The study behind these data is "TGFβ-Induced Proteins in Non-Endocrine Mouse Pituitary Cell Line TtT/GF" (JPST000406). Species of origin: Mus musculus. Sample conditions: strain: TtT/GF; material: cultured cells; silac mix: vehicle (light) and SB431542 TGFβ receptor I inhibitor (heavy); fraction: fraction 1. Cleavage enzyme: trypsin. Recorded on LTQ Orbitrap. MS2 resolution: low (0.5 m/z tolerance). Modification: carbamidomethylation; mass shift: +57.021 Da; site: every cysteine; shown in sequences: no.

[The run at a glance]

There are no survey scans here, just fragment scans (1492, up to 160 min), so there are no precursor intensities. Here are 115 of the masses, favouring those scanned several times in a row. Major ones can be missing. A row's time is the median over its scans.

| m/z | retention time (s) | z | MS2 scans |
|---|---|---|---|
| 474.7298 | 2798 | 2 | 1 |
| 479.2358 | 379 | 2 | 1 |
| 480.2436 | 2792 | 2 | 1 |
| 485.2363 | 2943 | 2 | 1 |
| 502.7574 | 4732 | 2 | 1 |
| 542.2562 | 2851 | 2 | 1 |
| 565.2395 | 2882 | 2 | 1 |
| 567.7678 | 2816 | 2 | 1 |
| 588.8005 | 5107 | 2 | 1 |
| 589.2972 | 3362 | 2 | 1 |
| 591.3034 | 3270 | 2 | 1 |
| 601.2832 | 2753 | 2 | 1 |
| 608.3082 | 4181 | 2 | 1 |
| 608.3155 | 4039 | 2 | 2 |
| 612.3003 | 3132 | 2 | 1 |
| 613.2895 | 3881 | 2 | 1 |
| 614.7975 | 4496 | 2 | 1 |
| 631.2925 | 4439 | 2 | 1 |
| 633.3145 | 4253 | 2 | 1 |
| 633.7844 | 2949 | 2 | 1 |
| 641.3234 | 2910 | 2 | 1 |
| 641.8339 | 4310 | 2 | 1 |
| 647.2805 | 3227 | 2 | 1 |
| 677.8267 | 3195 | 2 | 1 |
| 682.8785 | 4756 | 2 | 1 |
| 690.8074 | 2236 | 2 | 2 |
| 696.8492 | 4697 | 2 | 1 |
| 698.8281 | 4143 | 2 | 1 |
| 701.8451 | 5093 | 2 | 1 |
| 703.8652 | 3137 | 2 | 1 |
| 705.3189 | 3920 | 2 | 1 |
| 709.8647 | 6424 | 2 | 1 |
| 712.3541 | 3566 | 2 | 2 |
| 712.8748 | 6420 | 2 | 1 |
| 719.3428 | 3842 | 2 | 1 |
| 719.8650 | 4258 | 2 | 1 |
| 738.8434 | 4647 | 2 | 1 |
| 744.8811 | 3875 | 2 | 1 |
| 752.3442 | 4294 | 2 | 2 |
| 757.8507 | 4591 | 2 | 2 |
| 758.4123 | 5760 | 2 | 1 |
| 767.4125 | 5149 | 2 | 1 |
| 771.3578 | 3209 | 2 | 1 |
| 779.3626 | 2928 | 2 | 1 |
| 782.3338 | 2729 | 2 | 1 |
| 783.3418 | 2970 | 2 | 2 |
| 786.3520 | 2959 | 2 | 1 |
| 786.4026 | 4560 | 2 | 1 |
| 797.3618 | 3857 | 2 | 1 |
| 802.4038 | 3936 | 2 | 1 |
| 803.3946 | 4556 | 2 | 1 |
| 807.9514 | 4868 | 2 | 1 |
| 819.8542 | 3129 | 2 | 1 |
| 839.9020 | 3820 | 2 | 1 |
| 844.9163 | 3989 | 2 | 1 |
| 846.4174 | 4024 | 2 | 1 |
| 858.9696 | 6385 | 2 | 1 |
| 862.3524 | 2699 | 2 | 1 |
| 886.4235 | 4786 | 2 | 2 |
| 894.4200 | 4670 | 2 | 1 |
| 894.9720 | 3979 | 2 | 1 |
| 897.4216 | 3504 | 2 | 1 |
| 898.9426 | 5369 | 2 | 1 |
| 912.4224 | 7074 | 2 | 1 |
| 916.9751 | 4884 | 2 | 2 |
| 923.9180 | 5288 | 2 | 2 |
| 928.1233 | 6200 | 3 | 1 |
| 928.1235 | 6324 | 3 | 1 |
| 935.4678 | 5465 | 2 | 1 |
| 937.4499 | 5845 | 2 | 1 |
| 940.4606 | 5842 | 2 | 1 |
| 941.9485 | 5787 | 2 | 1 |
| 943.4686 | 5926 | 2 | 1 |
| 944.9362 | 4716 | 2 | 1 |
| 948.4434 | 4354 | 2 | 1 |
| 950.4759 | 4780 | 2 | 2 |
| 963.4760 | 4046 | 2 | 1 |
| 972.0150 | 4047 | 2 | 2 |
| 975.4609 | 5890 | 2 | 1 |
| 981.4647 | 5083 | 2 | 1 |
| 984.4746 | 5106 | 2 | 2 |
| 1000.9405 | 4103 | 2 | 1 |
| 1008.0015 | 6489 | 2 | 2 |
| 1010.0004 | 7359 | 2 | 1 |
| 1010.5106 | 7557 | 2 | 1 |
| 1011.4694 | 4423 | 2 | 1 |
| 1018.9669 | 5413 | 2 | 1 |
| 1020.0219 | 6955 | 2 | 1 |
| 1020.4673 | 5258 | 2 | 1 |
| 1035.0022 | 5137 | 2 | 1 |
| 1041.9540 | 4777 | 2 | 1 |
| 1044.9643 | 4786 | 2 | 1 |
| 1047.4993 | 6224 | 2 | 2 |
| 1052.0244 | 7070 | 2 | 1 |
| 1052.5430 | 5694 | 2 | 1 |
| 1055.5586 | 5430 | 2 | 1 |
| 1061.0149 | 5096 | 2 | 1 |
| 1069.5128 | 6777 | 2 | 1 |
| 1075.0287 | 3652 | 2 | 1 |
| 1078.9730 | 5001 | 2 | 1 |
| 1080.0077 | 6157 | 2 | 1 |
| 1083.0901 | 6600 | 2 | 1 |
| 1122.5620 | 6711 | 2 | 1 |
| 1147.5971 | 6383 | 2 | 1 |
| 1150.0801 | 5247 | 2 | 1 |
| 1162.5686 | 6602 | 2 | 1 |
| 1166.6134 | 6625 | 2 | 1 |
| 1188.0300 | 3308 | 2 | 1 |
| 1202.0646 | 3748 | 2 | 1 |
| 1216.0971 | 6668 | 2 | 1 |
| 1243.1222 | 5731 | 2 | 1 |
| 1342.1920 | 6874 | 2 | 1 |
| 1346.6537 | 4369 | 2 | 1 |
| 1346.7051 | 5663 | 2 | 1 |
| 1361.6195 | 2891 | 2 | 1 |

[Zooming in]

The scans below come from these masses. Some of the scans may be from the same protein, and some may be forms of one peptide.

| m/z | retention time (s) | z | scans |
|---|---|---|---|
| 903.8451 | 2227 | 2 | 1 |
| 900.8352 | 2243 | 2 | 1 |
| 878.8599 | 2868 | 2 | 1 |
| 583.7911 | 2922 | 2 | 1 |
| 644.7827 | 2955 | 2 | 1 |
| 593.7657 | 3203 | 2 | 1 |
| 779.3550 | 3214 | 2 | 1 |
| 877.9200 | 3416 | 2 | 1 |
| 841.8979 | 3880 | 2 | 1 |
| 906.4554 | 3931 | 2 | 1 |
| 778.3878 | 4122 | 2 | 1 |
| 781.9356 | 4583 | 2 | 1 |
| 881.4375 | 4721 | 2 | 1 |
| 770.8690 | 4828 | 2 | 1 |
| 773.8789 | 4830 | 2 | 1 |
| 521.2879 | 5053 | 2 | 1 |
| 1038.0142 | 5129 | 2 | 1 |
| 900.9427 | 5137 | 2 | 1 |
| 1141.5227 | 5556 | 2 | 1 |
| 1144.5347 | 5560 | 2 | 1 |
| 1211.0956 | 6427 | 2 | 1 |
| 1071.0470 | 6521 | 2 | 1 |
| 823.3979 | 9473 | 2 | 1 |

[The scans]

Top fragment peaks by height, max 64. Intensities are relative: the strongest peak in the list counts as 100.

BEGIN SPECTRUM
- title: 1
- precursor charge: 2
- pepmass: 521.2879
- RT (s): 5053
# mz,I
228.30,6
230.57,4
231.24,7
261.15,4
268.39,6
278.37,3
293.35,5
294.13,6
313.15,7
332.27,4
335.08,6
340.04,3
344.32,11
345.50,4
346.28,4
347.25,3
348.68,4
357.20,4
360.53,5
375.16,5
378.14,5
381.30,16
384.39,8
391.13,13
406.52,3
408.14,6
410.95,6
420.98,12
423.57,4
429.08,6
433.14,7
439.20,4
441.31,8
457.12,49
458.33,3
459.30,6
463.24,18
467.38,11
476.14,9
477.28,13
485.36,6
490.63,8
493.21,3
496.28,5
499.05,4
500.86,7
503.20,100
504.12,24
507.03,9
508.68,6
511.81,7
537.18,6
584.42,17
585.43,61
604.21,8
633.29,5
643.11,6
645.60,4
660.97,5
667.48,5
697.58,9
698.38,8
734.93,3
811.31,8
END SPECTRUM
Explained peaks: 231.24 is b2; 294.13 is y2; 344.32 is b3; 381.30 is y3; 439.20 is b4-H2O; 457.12 is b4; 496.28 is b5-H2O; 585.43 is y5
Plausible peptides:
#1 DDLLGFSLR(+6) (fairly confident)
From: Phosphoserine aminotransferase (Psat1, Q99K85)

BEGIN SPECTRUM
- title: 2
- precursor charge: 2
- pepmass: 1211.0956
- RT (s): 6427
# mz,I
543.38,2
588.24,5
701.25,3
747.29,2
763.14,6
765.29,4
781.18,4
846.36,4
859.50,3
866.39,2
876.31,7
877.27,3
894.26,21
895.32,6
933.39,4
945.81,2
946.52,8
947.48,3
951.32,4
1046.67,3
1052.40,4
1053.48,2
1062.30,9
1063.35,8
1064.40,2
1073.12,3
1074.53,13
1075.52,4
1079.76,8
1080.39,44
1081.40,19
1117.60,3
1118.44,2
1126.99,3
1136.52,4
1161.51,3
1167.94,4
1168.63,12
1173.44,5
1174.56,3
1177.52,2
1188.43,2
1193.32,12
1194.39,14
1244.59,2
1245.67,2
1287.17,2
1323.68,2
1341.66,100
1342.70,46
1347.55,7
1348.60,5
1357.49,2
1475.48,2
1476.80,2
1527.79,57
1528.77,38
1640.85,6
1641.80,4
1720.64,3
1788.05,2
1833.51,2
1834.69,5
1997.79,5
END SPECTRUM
Explained peaks: 588.24 is y4; 701.25 is y5; 781.18 is b6; 859.50 is y7; 866.39 is a7; 876.31 is b7-H2O; 877.27 is b7-H2O iso1; 894.26 is b7; 895.32 is b7 iso1; 946.52 is y8; 947.48 is y8 iso1; 1052.40 is a8; 1062.30 is b8-H2O; 1063.35 is b8-H2O iso1; 1073.12 is y18++; 1074.53 is y9; 1075.52 is y9 iso1; 1080.39 is b8; 1081.40 is b8 iso1; 1173.44 is y10; 1174.56 is y10 iso1; 1177.52 is b9; 1244.59 is y11; 1245.67 is y11 iso1; 1323.68 is y12-H2O; 1341.66 is y12; 1342.70 is y12 iso1; 1347.55 is b11; 1348.60 is b11 iso1; 1527.79 is y13; 1528.77 is y13 iso1; 1640.85 is y14; 1641.80 is y14 iso1; 1720.64 is b15; 1788.05 is y15
Plausible peptides:
#1 EFVEEFIWPAVQSSALYEDR(+6) (confident)
From: Argininosuccinate synthase (Ass1, P16460)

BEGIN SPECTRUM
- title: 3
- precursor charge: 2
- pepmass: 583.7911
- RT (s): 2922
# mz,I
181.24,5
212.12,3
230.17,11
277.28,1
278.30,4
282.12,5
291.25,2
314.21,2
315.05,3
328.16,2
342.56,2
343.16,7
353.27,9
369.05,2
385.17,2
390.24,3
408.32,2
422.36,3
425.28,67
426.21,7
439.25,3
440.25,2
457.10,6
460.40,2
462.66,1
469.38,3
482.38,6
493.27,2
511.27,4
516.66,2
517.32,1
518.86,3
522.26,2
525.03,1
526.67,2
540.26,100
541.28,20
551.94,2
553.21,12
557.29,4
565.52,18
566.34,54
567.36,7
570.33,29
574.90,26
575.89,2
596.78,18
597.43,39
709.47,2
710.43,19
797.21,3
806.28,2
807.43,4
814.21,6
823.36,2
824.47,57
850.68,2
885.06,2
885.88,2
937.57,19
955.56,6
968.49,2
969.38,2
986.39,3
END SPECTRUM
Explained peaks: 181.24 is y1; 212.12 is b2-H2O; 230.17 is b2; 282.12 is y2; 343.16 is b3; 353.27 is y3; 439.25 is b4-H2O; 457.10 is b4; 469.38 is y8++; 482.38 is y4; 553.21 is b5-NH3; 570.33 is b5; 574.90 is parent-H2O++; 597.43 is y5; 710.43 is y6; 807.43 is y7-NH3; 824.47 is y7; 937.57 is y8; 968.49 is b9-H2O; 986.39 is b9
Plausible peptides:
#1 DNINIDEATR(+6) (confident)
From: Ras-related protein Rab-32 (Rab32, Q9CZE3)

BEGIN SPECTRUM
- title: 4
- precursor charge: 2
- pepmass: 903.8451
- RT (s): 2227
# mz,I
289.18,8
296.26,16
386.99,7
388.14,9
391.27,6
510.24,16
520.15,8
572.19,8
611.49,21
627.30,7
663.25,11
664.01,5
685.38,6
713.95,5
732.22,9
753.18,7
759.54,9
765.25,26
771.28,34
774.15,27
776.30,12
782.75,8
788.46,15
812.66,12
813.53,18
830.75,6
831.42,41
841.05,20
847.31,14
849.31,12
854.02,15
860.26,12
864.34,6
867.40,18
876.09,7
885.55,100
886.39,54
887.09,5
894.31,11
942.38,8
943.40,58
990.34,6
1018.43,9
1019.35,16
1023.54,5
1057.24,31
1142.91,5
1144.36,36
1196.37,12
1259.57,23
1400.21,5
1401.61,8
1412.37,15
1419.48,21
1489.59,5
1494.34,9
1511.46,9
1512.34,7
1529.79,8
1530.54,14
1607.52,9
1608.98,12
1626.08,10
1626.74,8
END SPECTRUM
Explained peaks: 296.26 is y2; 388.14 is b3; 510.24 is y4; 520.15 is a4; 611.49 is y5; 663.25 is b5; 732.22 is b6-H2O; 753.18 is y6-H2O; 771.28 is y6; 774.15 is y13++; 847.31 is b7-NH3; 864.34 is b7; 886.39 is y7; 943.40 is y8; 1018.43 is b9-H2O; 1019.35 is b9-NH3; 1057.24 is y9; 1144.36 is y10; 1196.37 is b10; 1259.57 is y11; 1401.61 is y12-H2O; 1412.37 is b12; 1419.48 is y12; 1494.34 is b13-NH3; 1511.46 is b13; 1512.34 is b13 iso1; 1530.54 is y13-NH3; 1626.74 is b14
Plausible peptides:
#1 VCQCDSNGDCTDVDR(+6) (confident)
From: Cadherin-2 (Cdh2, P15116)

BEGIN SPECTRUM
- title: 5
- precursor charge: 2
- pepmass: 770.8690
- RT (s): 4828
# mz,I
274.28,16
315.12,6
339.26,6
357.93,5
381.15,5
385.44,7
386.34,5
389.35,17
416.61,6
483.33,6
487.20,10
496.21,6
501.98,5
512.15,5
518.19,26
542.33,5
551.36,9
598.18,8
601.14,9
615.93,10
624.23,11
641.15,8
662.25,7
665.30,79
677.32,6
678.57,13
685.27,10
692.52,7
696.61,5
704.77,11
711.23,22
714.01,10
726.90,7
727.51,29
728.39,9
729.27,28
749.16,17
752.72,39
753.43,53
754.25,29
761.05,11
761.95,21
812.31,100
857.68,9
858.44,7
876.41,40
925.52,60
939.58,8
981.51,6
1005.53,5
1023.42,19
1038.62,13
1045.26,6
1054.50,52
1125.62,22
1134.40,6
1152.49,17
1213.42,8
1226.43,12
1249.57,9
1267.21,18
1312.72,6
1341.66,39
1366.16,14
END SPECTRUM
Explained peaks: 274.28 is y2; 315.12 is b3; 389.35 is y3; 487.20 is b5; 518.19 is y4; 598.18 is b6-H2O; 662.25 is y11-H2O++; 665.30 is y5; 711.23 is b7-H2O; 729.27 is b7; 761.95 is parent-H2O++; 812.31 is y6; 876.41 is b8; 925.52 is y7; 1005.53 is b9-H2O; 1023.42 is b9; 1054.50 is y8; 1125.62 is y9; 1134.40 is b10-H2O; 1152.49 is b10; 1226.43 is y10; 1249.57 is b11-H2O; 1341.66 is y11
Plausible peptides:
#1 AQDTAELFFEDVR (confident)
From: Long-chain specific acyl-CoA dehydrogenase, mitochondrial (Acadl, P51174)

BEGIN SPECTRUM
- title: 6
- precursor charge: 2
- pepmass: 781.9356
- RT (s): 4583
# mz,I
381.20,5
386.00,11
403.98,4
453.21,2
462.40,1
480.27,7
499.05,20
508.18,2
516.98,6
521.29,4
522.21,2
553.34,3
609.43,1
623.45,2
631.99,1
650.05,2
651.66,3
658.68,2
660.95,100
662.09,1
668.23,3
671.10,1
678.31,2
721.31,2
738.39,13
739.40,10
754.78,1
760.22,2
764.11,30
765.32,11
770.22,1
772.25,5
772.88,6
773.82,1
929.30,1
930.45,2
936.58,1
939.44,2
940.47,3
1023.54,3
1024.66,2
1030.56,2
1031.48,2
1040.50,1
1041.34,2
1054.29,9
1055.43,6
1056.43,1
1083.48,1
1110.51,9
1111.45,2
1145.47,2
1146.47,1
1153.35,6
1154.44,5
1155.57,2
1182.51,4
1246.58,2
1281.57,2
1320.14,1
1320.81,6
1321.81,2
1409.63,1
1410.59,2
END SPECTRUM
Explained peaks: 381.20 is y3; 480.27 is y4; 660.95 is y12++; 772.88 is parent-H2O++; 1023.54 is y9; 1024.66 is y9 iso1; 1083.48 is b10; 1110.51 is y10; 1111.45 is y10 iso1; 1182.51 is b11; 1281.57 is b12; 1320.81 is y12; 1321.81 is y12 iso1
Plausible peptides:
#1 LEPISSDDLLVVEK(+6) (confident)
From: Myoferlin (Myof, Q69ZN7)

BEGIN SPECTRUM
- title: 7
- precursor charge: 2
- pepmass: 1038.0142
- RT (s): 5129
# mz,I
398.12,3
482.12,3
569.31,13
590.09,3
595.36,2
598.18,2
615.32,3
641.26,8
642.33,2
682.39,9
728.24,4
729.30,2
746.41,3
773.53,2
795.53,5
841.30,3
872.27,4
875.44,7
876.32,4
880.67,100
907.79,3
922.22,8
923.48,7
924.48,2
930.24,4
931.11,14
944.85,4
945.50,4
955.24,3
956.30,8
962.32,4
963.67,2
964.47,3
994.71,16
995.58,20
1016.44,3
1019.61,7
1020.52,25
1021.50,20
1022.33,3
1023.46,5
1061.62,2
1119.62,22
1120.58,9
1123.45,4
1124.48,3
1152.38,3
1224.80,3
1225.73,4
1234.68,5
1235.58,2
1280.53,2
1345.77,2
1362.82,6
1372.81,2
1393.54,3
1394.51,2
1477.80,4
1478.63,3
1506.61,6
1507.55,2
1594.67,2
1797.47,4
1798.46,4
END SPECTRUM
Explained peaks: 569.31 is y5; 598.18 is b6; 682.39 is y6; 795.53 is y7; 841.30 is b8; 880.67 is y16++; 923.48 is y8; 924.48 is y8 iso1; 956.30 is b9; 1119.62 is y10; 1120.58 is y10 iso1; 1152.38 is b11; 1234.68 is y11; 1235.58 is y11 iso1; 1280.53 is b12; 1345.77 is y12-NH3; 1362.82 is y12; 1393.54 is b13; 1394.51 is b13 iso1; 1477.80 is y13; 1478.63 is y13 iso1; 1506.61 is b14; 1507.55 is b14 iso1
Plausible peptides:
#1 GEEPGQDQDPVQLLSGFPR(+6) (confident)
From: UBX domain-containing protein 1 (Ubxn1, Q922Y1)

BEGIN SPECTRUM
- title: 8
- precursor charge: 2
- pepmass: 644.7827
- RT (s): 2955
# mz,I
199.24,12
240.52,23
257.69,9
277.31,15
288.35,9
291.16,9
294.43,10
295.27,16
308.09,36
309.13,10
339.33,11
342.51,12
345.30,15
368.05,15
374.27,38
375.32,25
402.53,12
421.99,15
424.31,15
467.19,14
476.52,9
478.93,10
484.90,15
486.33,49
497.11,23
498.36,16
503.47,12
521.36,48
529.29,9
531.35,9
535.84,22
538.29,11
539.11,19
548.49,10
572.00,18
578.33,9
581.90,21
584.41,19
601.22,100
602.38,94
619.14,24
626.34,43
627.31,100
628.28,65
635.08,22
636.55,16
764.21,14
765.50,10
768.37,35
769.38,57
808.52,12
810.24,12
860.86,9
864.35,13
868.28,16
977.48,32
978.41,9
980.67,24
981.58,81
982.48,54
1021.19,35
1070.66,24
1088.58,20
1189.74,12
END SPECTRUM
Explained peaks: 277.31 is y2-NH3; 294.43 is y2; 308.09 is b2; 421.99 is b3; 521.36 is b4; 538.29 is y4; 768.37 is y6; 977.48 is b8-H2O; 981.58 is y8; 982.48 is y8 iso1
Plausible peptides:
#1 FCNVDDDELR(+6) (confident)
From: Cullin-associated NEDD8-dissociated protein 1 (Cand1, Q6ZQ38)

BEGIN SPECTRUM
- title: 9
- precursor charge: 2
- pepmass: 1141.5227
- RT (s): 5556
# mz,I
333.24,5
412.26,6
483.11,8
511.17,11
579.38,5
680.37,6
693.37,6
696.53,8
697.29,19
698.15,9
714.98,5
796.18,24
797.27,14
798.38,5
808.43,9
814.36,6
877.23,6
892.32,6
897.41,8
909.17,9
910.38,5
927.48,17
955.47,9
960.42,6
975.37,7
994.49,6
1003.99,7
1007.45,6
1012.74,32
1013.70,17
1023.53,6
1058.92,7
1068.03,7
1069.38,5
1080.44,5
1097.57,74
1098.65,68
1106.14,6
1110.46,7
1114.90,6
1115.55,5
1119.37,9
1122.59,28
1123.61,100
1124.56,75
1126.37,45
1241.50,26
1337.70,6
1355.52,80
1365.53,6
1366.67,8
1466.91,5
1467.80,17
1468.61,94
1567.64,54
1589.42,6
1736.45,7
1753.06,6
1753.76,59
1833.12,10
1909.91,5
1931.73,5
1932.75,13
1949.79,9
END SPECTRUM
Explained peaks: 333.24 is y3; 511.17 is b5-H2O; 579.38 is y5; 693.37 is y6; 697.29 is b6-H2O; 796.18 is b7-H2O; 808.43 is y7; 814.36 is b7; 927.48 is b8; 955.47 is y8; 1012.74 is y18++; 1023.53 is b9-H2O; 1068.03 is y19-H2O++; 1069.38 is y9; 1126.37 is y10; 1241.50 is y11; 1355.52 is y12; 1468.61 is y13; 1567.64 is y14; 1753.76 is y15; 1909.91 is y17; 1931.73 is b17-H2O; 1932.75 is b17-NH3; 1949.79 is b17
Plausible peptides:
#1 EENGVWVLNDGNFDNFVADK (confident)
From: Protein disulfide-isomerase A4 (Pdia4, P08003)

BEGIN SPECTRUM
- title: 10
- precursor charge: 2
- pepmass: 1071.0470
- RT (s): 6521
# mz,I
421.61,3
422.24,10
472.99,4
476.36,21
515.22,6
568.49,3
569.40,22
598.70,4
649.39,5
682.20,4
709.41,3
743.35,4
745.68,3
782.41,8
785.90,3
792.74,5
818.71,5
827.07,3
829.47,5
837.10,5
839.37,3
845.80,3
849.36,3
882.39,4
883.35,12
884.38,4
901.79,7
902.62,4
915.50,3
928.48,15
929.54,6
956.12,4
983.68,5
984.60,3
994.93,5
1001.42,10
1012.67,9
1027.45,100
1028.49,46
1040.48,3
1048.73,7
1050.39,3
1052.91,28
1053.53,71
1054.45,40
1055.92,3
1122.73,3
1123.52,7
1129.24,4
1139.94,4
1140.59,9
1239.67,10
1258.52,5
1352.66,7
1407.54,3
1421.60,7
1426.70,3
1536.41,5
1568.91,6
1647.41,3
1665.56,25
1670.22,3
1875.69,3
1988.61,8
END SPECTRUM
Explained peaks: 476.36 is y4; 883.35 is y7; 1001.42 is b9; 1012.67 is y8; 1123.52 is y9-NH3; 1140.59 is y9; 1239.67 is y10; 1258.52 is b11; 1352.66 is y11; 1421.60 is b12; 1568.91 is y13; 1665.56 is b14; 1875.69 is b16; 1988.61 is b17
Plausible peptides:
#1 NVDMLSELVQEYDEPILK(+6) (confident)
From: Nucleosome assembly protein 1-like 4 (Nap1l4, Q78ZA7)

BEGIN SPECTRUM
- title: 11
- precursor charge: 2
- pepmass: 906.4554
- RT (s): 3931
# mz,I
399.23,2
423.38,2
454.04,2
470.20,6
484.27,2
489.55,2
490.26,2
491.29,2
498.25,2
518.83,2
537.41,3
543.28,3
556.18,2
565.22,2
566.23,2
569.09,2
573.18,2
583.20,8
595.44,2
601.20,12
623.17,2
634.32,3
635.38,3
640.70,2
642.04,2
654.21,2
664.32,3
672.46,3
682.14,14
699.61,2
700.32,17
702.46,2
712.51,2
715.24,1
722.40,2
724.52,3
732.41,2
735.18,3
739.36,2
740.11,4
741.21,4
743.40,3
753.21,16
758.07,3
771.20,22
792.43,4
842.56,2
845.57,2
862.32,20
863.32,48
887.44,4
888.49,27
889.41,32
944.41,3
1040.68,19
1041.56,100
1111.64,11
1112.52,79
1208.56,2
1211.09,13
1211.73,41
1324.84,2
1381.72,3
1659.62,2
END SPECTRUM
Explained peaks: 470.20 is b5-H2O; 573.18 is a6; 583.20 is b6-H2O; 601.20 is b6; 672.46 is a7; 700.32 is b7; 724.52 is y6; 743.40 is a8; 753.21 is b8-H2O; 771.20 is b8; 792.43 is y15++; 887.44 is y7; 944.41 is y8; 1041.56 is y9; 1112.52 is y10; 1211.73 is y11; 1381.72 is y13; 1659.62 is b16
Plausible peptides:
#1 EVSDGIVAPGYEEEALK(+6) (confident)
From: Bifunctional purine biosynthesis protein ATIC (Atic, Q9CWJ9)

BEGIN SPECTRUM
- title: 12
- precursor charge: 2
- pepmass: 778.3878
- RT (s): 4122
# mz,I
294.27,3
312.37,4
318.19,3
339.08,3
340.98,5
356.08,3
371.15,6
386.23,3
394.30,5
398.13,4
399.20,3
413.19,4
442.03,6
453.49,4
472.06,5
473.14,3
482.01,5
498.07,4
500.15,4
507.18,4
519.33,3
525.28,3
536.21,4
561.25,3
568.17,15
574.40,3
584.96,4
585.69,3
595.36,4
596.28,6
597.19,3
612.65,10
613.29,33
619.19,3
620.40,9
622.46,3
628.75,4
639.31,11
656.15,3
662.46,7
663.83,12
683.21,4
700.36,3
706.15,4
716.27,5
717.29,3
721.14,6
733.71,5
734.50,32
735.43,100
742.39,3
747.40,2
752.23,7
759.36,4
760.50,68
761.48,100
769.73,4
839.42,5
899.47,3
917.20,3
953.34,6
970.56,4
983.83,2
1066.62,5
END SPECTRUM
Explained peaks: 472.06 is b5-H2O; 568.17 is y5; 639.31 is y6; 839.42 is y8; 899.47 is b9-H2O; 953.34 is y9; 1066.62 is y10
Plausible peptides:
#1 DISSSLNSLADSNAR(+6) (confident)
From: Metastasis-associated protein MTA2 (Mta2, Q9R190)

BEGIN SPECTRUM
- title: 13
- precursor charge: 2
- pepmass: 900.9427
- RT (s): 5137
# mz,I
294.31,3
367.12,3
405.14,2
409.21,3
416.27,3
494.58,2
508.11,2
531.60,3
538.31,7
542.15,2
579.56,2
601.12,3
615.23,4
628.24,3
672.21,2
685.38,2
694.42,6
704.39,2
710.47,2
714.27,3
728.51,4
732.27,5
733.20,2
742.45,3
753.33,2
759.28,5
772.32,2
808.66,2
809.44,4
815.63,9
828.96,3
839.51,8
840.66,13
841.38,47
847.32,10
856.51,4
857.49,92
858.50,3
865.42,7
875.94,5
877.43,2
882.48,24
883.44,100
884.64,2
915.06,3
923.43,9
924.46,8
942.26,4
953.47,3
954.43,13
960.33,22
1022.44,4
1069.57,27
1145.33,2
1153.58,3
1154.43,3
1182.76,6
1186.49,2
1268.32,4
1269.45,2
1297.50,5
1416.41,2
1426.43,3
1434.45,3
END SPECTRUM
Explained peaks: 367.12 is y3; 601.12 is b6-H2O; 615.23 is y5; 704.39 is a7; 714.27 is b7-H2O; 732.27 is b7; 733.20 is b7 iso1; 742.45 is y13++; 815.63 is y14++; 841.38 is y7; 847.32 is b8; 942.26 is b9-H2O; 954.43 is y8; 960.33 is b9; 1069.57 is y9; 1186.49 is b11; 1297.50 is y11
Plausible peptides:
#1 VAFGEDIDLPETFDAR(+6) (confident)
From: Cathepsin B (Ctsb, P10605)

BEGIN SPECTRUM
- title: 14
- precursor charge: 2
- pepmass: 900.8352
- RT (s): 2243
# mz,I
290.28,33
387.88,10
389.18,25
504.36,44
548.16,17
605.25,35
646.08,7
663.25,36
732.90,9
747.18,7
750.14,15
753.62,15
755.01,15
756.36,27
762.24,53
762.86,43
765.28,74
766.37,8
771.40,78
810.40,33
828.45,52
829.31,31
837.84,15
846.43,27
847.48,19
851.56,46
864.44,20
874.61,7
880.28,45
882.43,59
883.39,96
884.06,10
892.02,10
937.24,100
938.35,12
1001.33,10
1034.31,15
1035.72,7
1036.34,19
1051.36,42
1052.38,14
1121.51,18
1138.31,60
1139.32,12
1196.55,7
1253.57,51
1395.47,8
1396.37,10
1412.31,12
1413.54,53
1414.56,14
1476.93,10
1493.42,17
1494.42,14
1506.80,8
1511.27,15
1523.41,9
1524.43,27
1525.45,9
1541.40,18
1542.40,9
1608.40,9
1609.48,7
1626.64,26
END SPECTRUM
Against scan 4, this peptide measures about 6.02 Da lighter. The peaks in common include that scan's b3, b5, b7, b10, b12, b13 and b14. Moved by the same mass: scan 4's y2 to 290.28, y4 to 504.36, y5 to 605.25, y6 to 765.28, y7 to 880.28.
Explained peaks: 290.28 is y2; 387.88 is b3; 389.18 is y3; 504.36 is y4; 548.16 is b4; 605.25 is y5; 646.08 is b5-NH3; 663.25 is b5; 747.18 is y6-H2O; 750.14 is b6; 765.28 is y6; 766.37 is y6 iso1; 771.40 is y13++; 851.56 is y14++; 864.44 is b7; 880.28 is y7; 892.02 is parent-H2O++; 937.24 is y8; 938.35 is y8 iso1; 1034.31 is y9-NH3; 1036.34 is b9; 1051.36 is y9; 1052.38 is y9 iso1; 1138.31 is y10; 1139.32 is y10 iso1; 1196.55 is b10; 1253.57 is y11; 1395.47 is b12-NH3 or y12-H2O; 1396.37 is y12-NH3; 1412.31 is b12; 1413.54 is y12; 1414.56 is y12 iso1; 1493.42 is b13-H2O; 1511.27 is b13; 1524.43 is y13-NH3; 1525.45 is y13-NH3 iso1; 1541.40 is y13; 1542.40 is y13 iso1; 1608.40 is b14-H2O; 1626.64 is b14
Plausible peptides:
#1 VCQCDSNGDCTDVDR (confident)
From: Cadherin-2 (Cdh2, P15116)

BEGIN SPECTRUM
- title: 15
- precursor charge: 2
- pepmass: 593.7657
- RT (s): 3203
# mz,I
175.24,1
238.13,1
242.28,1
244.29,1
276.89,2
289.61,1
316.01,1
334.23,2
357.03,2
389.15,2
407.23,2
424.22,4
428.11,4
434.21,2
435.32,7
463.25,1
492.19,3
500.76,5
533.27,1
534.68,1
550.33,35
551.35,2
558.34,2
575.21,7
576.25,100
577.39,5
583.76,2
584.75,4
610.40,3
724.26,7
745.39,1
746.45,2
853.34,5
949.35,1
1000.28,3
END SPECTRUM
Explained peaks: 334.23 is b3; 424.22 is y3; 435.32 is a4; 500.76 is y8++; 584.75 is parent-H2O++; 610.40 is y5; 724.26 is y6; 853.34 is y7; 1000.28 is y8
Plausible peptides:
#1 DAFENGEWGR(+6) (confident)
From: Mitochondrial 10-formyltetrahydrofolate dehydrogenase (Aldh1l2, Q8K009)

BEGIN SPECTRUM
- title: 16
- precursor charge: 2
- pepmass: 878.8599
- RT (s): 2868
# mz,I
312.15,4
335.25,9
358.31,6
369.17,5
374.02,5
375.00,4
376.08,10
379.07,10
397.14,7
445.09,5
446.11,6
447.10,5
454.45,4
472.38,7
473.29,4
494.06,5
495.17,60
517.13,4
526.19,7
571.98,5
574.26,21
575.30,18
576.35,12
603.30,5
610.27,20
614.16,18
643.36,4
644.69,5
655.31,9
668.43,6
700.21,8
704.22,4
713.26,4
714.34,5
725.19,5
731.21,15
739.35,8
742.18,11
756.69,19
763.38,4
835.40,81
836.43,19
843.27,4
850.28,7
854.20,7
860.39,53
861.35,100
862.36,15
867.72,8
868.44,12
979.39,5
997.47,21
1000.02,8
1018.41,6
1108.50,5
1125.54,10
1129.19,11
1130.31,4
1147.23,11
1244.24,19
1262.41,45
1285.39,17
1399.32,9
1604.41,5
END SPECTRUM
Explained peaks: 358.31 is b3; 472.38 is b4; 495.17 is y4; 610.27 is y5; 614.16 is b5-H2O; 643.36 is y10++; 700.21 is y11++; 739.35 is y6; 742.18 is b6-H2O; 756.69 is y12++; 850.28 is y7-H2O; 861.35 is a7; 868.44 is y7; 979.39 is y8-H2O; 997.47 is y8; 1018.41 is b8; 1108.50 is y9-NH3; 1125.54 is y9; 1129.19 is b9-H2O; 1147.23 is b9; 1244.24 is b10-H2O; 1262.41 is b10; 1285.39 is y10; 1399.32 is y11; 1604.41 is b13
Plausible peptides:
#1 EDLNCQEEEDPMNK(+6) (confident)
From: Eukaryotic translation initiation factor 3 subunit G (Eif3g, Q9Z1D1)

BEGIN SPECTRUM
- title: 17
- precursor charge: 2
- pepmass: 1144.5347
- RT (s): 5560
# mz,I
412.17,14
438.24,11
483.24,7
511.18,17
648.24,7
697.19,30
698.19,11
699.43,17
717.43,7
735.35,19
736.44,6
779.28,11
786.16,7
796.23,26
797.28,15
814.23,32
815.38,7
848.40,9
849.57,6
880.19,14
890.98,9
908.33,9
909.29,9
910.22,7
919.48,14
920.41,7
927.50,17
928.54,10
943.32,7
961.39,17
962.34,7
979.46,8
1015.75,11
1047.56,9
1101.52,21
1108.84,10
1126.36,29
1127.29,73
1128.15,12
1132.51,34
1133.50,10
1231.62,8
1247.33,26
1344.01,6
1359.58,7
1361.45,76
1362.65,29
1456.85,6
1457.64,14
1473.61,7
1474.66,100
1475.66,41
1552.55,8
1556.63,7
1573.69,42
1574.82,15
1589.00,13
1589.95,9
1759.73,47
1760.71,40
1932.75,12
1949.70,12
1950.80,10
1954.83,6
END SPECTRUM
Relative to scan 9, this peptide measures about 6.02 Da heavier. Shared peaks include scan 9's b8 and b17. Shifted by that mass: that scan's y6 to 699.43, y8 to 961.39, y10 to 1132.51, y11 to 1247.33, y12 to 1361.45.
Explained peaks: 412.17 is b4-H2O; 438.24 is y4; 511.18 is b5-H2O; 697.19 is b6-H2O; 699.43 is y6; 786.16 is a7; 796.23 is b7-H2O or y7-H2O; 814.23 is b7 or y7; 909.29 is b8-H2O; 927.50 is b8; 928.54 is b8 iso1; 943.32 is y8-H2O; 961.39 is y8; 962.34 is y8 iso1; 1015.75 is y18++; 1132.51 is y10; 1133.50 is y10 iso1; 1247.33 is y11; 1361.45 is y12; 1362.65 is y12 iso1; 1457.64 is b13-NH3 or y13-NH3; 1474.66 is y13; 1475.66 is y13 iso1; 1556.63 is y14-NH3; 1573.69 is y14; 1574.82 is y14 iso1; 1759.73 is y15; 1760.71 is y15 iso1; 1932.75 is b17-NH3; 1949.70 is b17; 1950.80 is b17 iso1
Plausible peptides:
#1 EENGVWVLNDGNFDNFVADK(+6) (confident)
From: Protein disulfide-isomerase A4 (Pdia4, P08003)

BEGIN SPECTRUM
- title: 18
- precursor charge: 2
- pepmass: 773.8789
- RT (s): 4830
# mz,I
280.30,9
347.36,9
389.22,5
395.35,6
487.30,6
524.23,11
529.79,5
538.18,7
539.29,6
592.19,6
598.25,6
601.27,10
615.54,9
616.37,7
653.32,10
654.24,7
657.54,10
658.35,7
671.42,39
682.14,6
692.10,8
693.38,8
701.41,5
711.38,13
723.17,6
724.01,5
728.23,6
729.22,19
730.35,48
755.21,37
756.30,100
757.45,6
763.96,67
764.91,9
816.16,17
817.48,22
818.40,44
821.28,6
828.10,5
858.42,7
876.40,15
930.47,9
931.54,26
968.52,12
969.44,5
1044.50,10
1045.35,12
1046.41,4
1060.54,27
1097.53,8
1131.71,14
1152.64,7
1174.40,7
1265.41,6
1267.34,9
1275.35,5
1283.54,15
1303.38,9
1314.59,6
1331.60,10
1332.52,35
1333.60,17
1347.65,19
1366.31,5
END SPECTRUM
Against scan 5, this peptide measures about 6.02 Da heavier. Recurring here: scan 5's b5, b8 and b10. Moved by the same mass: that scan's y2 to 280.30, y3 to 395.35, y4 to 524.23, y5 to 671.42, y6 to 818.40.
Explained peaks: 280.30 is y2; 395.35 is y3; 487.30 is b5; 524.23 is y4; 598.25 is b6-H2O; 653.32 is y5-H2O; 671.42 is y5; 701.41 is a7; 711.38 is b7-H2O; 818.40 is y6; 858.42 is b8-H2O; 876.40 is b8; 931.54 is y7; 1060.54 is y8; 1131.71 is y9; 1152.64 is b10; 1347.65 is y11
Plausible peptides:
#1 AQDTAELFFEDVR(+6) (confident)
From: Long-chain specific acyl-CoA dehydrogenase, mitochondrial (Acadl, P51174)

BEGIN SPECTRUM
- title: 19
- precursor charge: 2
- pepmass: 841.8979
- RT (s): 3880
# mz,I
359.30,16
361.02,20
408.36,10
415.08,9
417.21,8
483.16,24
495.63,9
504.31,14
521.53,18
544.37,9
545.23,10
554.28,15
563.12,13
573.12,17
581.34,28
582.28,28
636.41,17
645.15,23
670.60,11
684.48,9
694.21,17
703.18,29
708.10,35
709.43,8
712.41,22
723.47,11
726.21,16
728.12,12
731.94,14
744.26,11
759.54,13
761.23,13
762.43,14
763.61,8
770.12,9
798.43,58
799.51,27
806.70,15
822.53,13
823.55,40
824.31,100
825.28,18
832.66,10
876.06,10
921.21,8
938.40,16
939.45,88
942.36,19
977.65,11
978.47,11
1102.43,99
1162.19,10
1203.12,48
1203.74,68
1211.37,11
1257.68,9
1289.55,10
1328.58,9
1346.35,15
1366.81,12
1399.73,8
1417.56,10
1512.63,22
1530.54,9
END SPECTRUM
Explained peaks: 408.36 is y4; 504.31 is y5-NH3; 521.53 is y5; 563.12 is b6-H2O; 581.34 is b6; 636.41 is y6; 712.41 is y13++; 723.47 is y7; 726.21 is b7-H2O; 744.26 is b7; 798.43 is y15++; 824.31 is y8; 825.28 is y8 iso1; 939.45 is y9; 942.36 is b9-H2O; 1102.43 is y10; 1203.74 is y11; 1328.58 is b13-H2O; 1346.35 is b13; 1366.81 is y12; 1417.56 is b14; 1512.63 is b15-H2O; 1530.54 is b15
Plausible peptides:
#1 SDGGYTYDTSDLAAIK(+6) (confident)
From: Arginine--tRNA ligase, cytoplasmic (Rars1, Q9D0I9)

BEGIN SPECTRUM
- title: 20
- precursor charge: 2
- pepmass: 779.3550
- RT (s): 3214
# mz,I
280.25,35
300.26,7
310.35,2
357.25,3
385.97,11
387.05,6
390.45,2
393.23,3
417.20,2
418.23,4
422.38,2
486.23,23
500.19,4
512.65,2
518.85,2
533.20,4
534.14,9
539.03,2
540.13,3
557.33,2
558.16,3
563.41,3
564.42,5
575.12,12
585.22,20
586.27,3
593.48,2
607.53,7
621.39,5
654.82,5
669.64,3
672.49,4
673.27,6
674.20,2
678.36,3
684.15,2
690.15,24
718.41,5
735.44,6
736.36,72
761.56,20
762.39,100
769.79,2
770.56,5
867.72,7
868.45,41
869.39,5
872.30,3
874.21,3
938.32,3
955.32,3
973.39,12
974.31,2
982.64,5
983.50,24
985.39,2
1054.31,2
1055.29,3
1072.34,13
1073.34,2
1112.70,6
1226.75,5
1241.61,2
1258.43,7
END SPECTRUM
Explained peaks: 300.26 is y2; 385.97 is y7++; 486.23 is y4; 558.16 is b5-NH3; 575.12 is b5; 585.22 is y5; 586.27 is y5 iso1; 673.27 is b6-NH3; 674.20 is b6-NH3 iso1; 678.36 is y12++; 690.15 is b6; 868.45 is y8; 869.39 is y8 iso1; 874.21 is b8; 955.32 is b9-H2O; 973.39 is b9; 974.31 is b9 iso1; 983.50 is y9; 1054.31 is b10-H2O; 1055.29 is b10-NH3; 1072.34 is b10; 1073.34 is b10 iso1; 1258.43 is b12
Plausible peptides:
#1 SDENEDPSVVGEFK(+6) (confident)
From: Myoferlin (Myof, Q69ZN7)

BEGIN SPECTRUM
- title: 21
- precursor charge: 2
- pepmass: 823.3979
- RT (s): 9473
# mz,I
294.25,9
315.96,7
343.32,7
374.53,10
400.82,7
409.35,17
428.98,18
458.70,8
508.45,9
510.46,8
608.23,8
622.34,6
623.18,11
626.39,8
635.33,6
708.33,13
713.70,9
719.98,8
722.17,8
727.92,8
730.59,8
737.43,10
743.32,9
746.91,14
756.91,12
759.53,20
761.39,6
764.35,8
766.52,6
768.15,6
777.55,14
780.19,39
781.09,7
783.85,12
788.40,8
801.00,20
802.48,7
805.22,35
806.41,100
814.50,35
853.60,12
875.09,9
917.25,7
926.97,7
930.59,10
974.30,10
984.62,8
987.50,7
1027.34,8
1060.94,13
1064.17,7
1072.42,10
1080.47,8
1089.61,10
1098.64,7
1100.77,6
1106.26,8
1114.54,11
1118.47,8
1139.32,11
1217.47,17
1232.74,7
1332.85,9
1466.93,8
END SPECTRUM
Explained peaks: 294.25 is y2; 315.96 is b3; 409.35 is y3; 428.98 is b4; 623.18 is y5-H2O; 722.17 is y12++; 756.91 is y13-H2O++; 788.40 is y6; 814.50 is parent-H2O++; 917.25 is y7; 974.30 is y8; 987.50 is b9-H2O; 1072.42 is y9-NH3; 1089.61 is y9; 1106.26 is b10; 1217.47 is y10
Plausible peptides:
#1 DSLLQDGEFTMDLR(+6) (confident)
From: Profilin-1 (Pfn1, P62962)

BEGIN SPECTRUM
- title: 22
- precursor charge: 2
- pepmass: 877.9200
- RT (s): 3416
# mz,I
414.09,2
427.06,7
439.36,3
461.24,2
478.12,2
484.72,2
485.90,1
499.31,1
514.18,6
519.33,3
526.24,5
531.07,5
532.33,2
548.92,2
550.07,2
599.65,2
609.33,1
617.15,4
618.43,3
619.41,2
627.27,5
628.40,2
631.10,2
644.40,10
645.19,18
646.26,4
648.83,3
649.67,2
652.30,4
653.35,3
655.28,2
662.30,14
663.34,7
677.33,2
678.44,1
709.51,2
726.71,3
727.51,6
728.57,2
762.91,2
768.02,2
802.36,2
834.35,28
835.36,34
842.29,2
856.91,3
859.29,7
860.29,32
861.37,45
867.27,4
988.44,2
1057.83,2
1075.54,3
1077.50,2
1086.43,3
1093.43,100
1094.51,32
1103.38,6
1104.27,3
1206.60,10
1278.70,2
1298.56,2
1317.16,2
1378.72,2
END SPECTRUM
Explained peaks: 439.36 is y3; 461.24 is b4-NH3; 531.07 is b5-H2O; 532.33 is b5-NH3; 644.40 is b6-H2O; 645.19 is b6-NH3; 646.26 is b6-NH3 iso1; 662.30 is b6; 663.34 is b6 iso1; 867.27 is y8; 1075.54 is y10-H2O; 1093.43 is y10; 1094.51 is y10 iso1; 1206.60 is y11; 1378.72 is y13
Plausible peptides:
#1 DNFTAIPEGTNGVEER(+6) (confident)
From: Dihydropyrimidinase-related protein 3 (Dpysl3, Q62188)

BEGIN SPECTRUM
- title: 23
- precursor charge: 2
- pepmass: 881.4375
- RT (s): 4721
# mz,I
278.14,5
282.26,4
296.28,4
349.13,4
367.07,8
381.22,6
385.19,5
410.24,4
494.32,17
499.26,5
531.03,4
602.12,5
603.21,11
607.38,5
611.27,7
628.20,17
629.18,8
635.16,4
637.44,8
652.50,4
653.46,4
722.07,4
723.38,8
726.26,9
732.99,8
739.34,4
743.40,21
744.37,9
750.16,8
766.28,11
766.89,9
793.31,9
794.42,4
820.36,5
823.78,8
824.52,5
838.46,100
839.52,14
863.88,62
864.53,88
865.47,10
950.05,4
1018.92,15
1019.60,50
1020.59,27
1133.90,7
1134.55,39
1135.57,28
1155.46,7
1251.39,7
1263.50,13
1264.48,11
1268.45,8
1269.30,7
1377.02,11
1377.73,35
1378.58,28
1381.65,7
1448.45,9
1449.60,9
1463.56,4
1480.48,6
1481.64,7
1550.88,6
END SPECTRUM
Explained peaks: 282.26 is y2; 296.28 is b3-H2O; 367.07 is b4-H2O; 381.22 is y3; 385.19 is b4; 494.32 is y4; 499.26 is b5; 607.38 is y5; 611.27 is b6-NH3; 628.20 is b6; 629.18 is b6 iso1; 726.26 is b7-NH3; 743.40 is b7; 744.37 is b7 iso1; 793.31 is y6; 794.42 is y6 iso1; 823.78 is y14++; 1019.60 is y8; 1020.59 is y8 iso1; 1134.55 is y9; 1135.57 is y9 iso1; 1155.46 is b10; 1251.39 is b11-NH3; 1263.50 is y10; 1264.48 is y10 iso1; 1268.45 is b11; 1269.30 is b11 iso1; 1377.73 is y11; 1378.58 is y11 iso1; 1381.65 is b12; 1448.45 is y12; 1449.60 is y12 iso1; 1463.56 is b13-NH3; 1480.48 is b13
Plausible peptides:
#1 DPTANEDPEWILVEK(+6) (confident)
From: Reticulocalbin-2 (Rcn2, Q8BP92)

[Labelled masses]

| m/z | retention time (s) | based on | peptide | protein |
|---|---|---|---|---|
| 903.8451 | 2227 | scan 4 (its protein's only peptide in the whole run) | VCQCDSNGDCTDVDR(+6) | Cdh2 (rests on one peptide) |
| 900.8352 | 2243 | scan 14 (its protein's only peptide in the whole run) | VCQCDSNGDCTDVDR | Cdh2 (rests on one peptide) |
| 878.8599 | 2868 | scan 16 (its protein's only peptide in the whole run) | EDLNCQEEEDPMNK(+6) | Eif3g (rests on one peptide) |
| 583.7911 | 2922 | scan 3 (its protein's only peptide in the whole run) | DNINIDEATR(+6) | Rab32 (rests on one peptide) |
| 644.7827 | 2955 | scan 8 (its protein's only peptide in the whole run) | FCNVDDDELR(+6) | Cand1 (rests on one peptide) |
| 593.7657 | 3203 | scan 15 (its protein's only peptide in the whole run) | DAFENGEWGR(+6) | Aldh1l2 (rests on one peptide) |
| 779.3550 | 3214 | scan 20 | SDENEDPSVVGEFK(+6) | Myof |
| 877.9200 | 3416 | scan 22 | DNFTAIPEGTNGVEER(+6) | Dpysl3 |
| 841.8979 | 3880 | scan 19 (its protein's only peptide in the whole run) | SDGGYTYDTSDLAAIK(+6) | Rars1 (rests on one peptide) |
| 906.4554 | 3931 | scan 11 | EVSDGIVAPGYEEEALK(+6) | Atic |
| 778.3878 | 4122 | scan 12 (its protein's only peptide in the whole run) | DISSSLNSLADSNAR(+6) | Mta2 (rests on one peptide) |
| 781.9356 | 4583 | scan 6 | LEPISSDDLLVVEK(+6) | Myof |
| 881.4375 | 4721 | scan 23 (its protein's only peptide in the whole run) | DPTANEDPEWILVEK(+6) | Rcn2 (rests on one peptide) |
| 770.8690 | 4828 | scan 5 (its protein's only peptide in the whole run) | AQDTAELFFEDVR | Acadl (rests on one peptide) |
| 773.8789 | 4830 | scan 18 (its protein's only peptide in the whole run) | AQDTAELFFEDVR(+6) | Acadl (rests on one peptide) |
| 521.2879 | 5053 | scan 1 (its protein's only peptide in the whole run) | DDLLGFSLR(+6) | Psat1 (rests on one peptide) |
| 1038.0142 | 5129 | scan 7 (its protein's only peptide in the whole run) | GEEPGQDQDPVQLLSGFPR(+6) | Ubxn1 (rests on one peptide) |
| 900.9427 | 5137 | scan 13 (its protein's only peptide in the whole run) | VAFGEDIDLPETFDAR(+6) | Ctsb (rests on one peptide) |
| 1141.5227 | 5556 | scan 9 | EENGVWVLNDGNFDNFVADK | Pdia4 |
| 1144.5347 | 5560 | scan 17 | EENGVWVLNDGNFDNFVADK(+6) | Pdia4 |
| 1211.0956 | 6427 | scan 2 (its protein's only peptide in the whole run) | EFVEEFIWPAVQSSALYEDR(+6) | Ass1 (rests on one peptide) |
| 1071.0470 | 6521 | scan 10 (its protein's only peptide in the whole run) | NVDMLSELVQEYDEPILK(+6) | Nap1l4 (rests on one peptide) |
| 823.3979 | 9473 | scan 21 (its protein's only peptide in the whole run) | DSLLQDGEFTMDLR(+6) | Pfn1 (rests on one peptide) |

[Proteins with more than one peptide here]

- Scans 6 and 20: 2 peptides of Myoferlin (Myof, Q69ZN7). These scans cover residues 541-554 and 1495-1508 of its 2048 residues.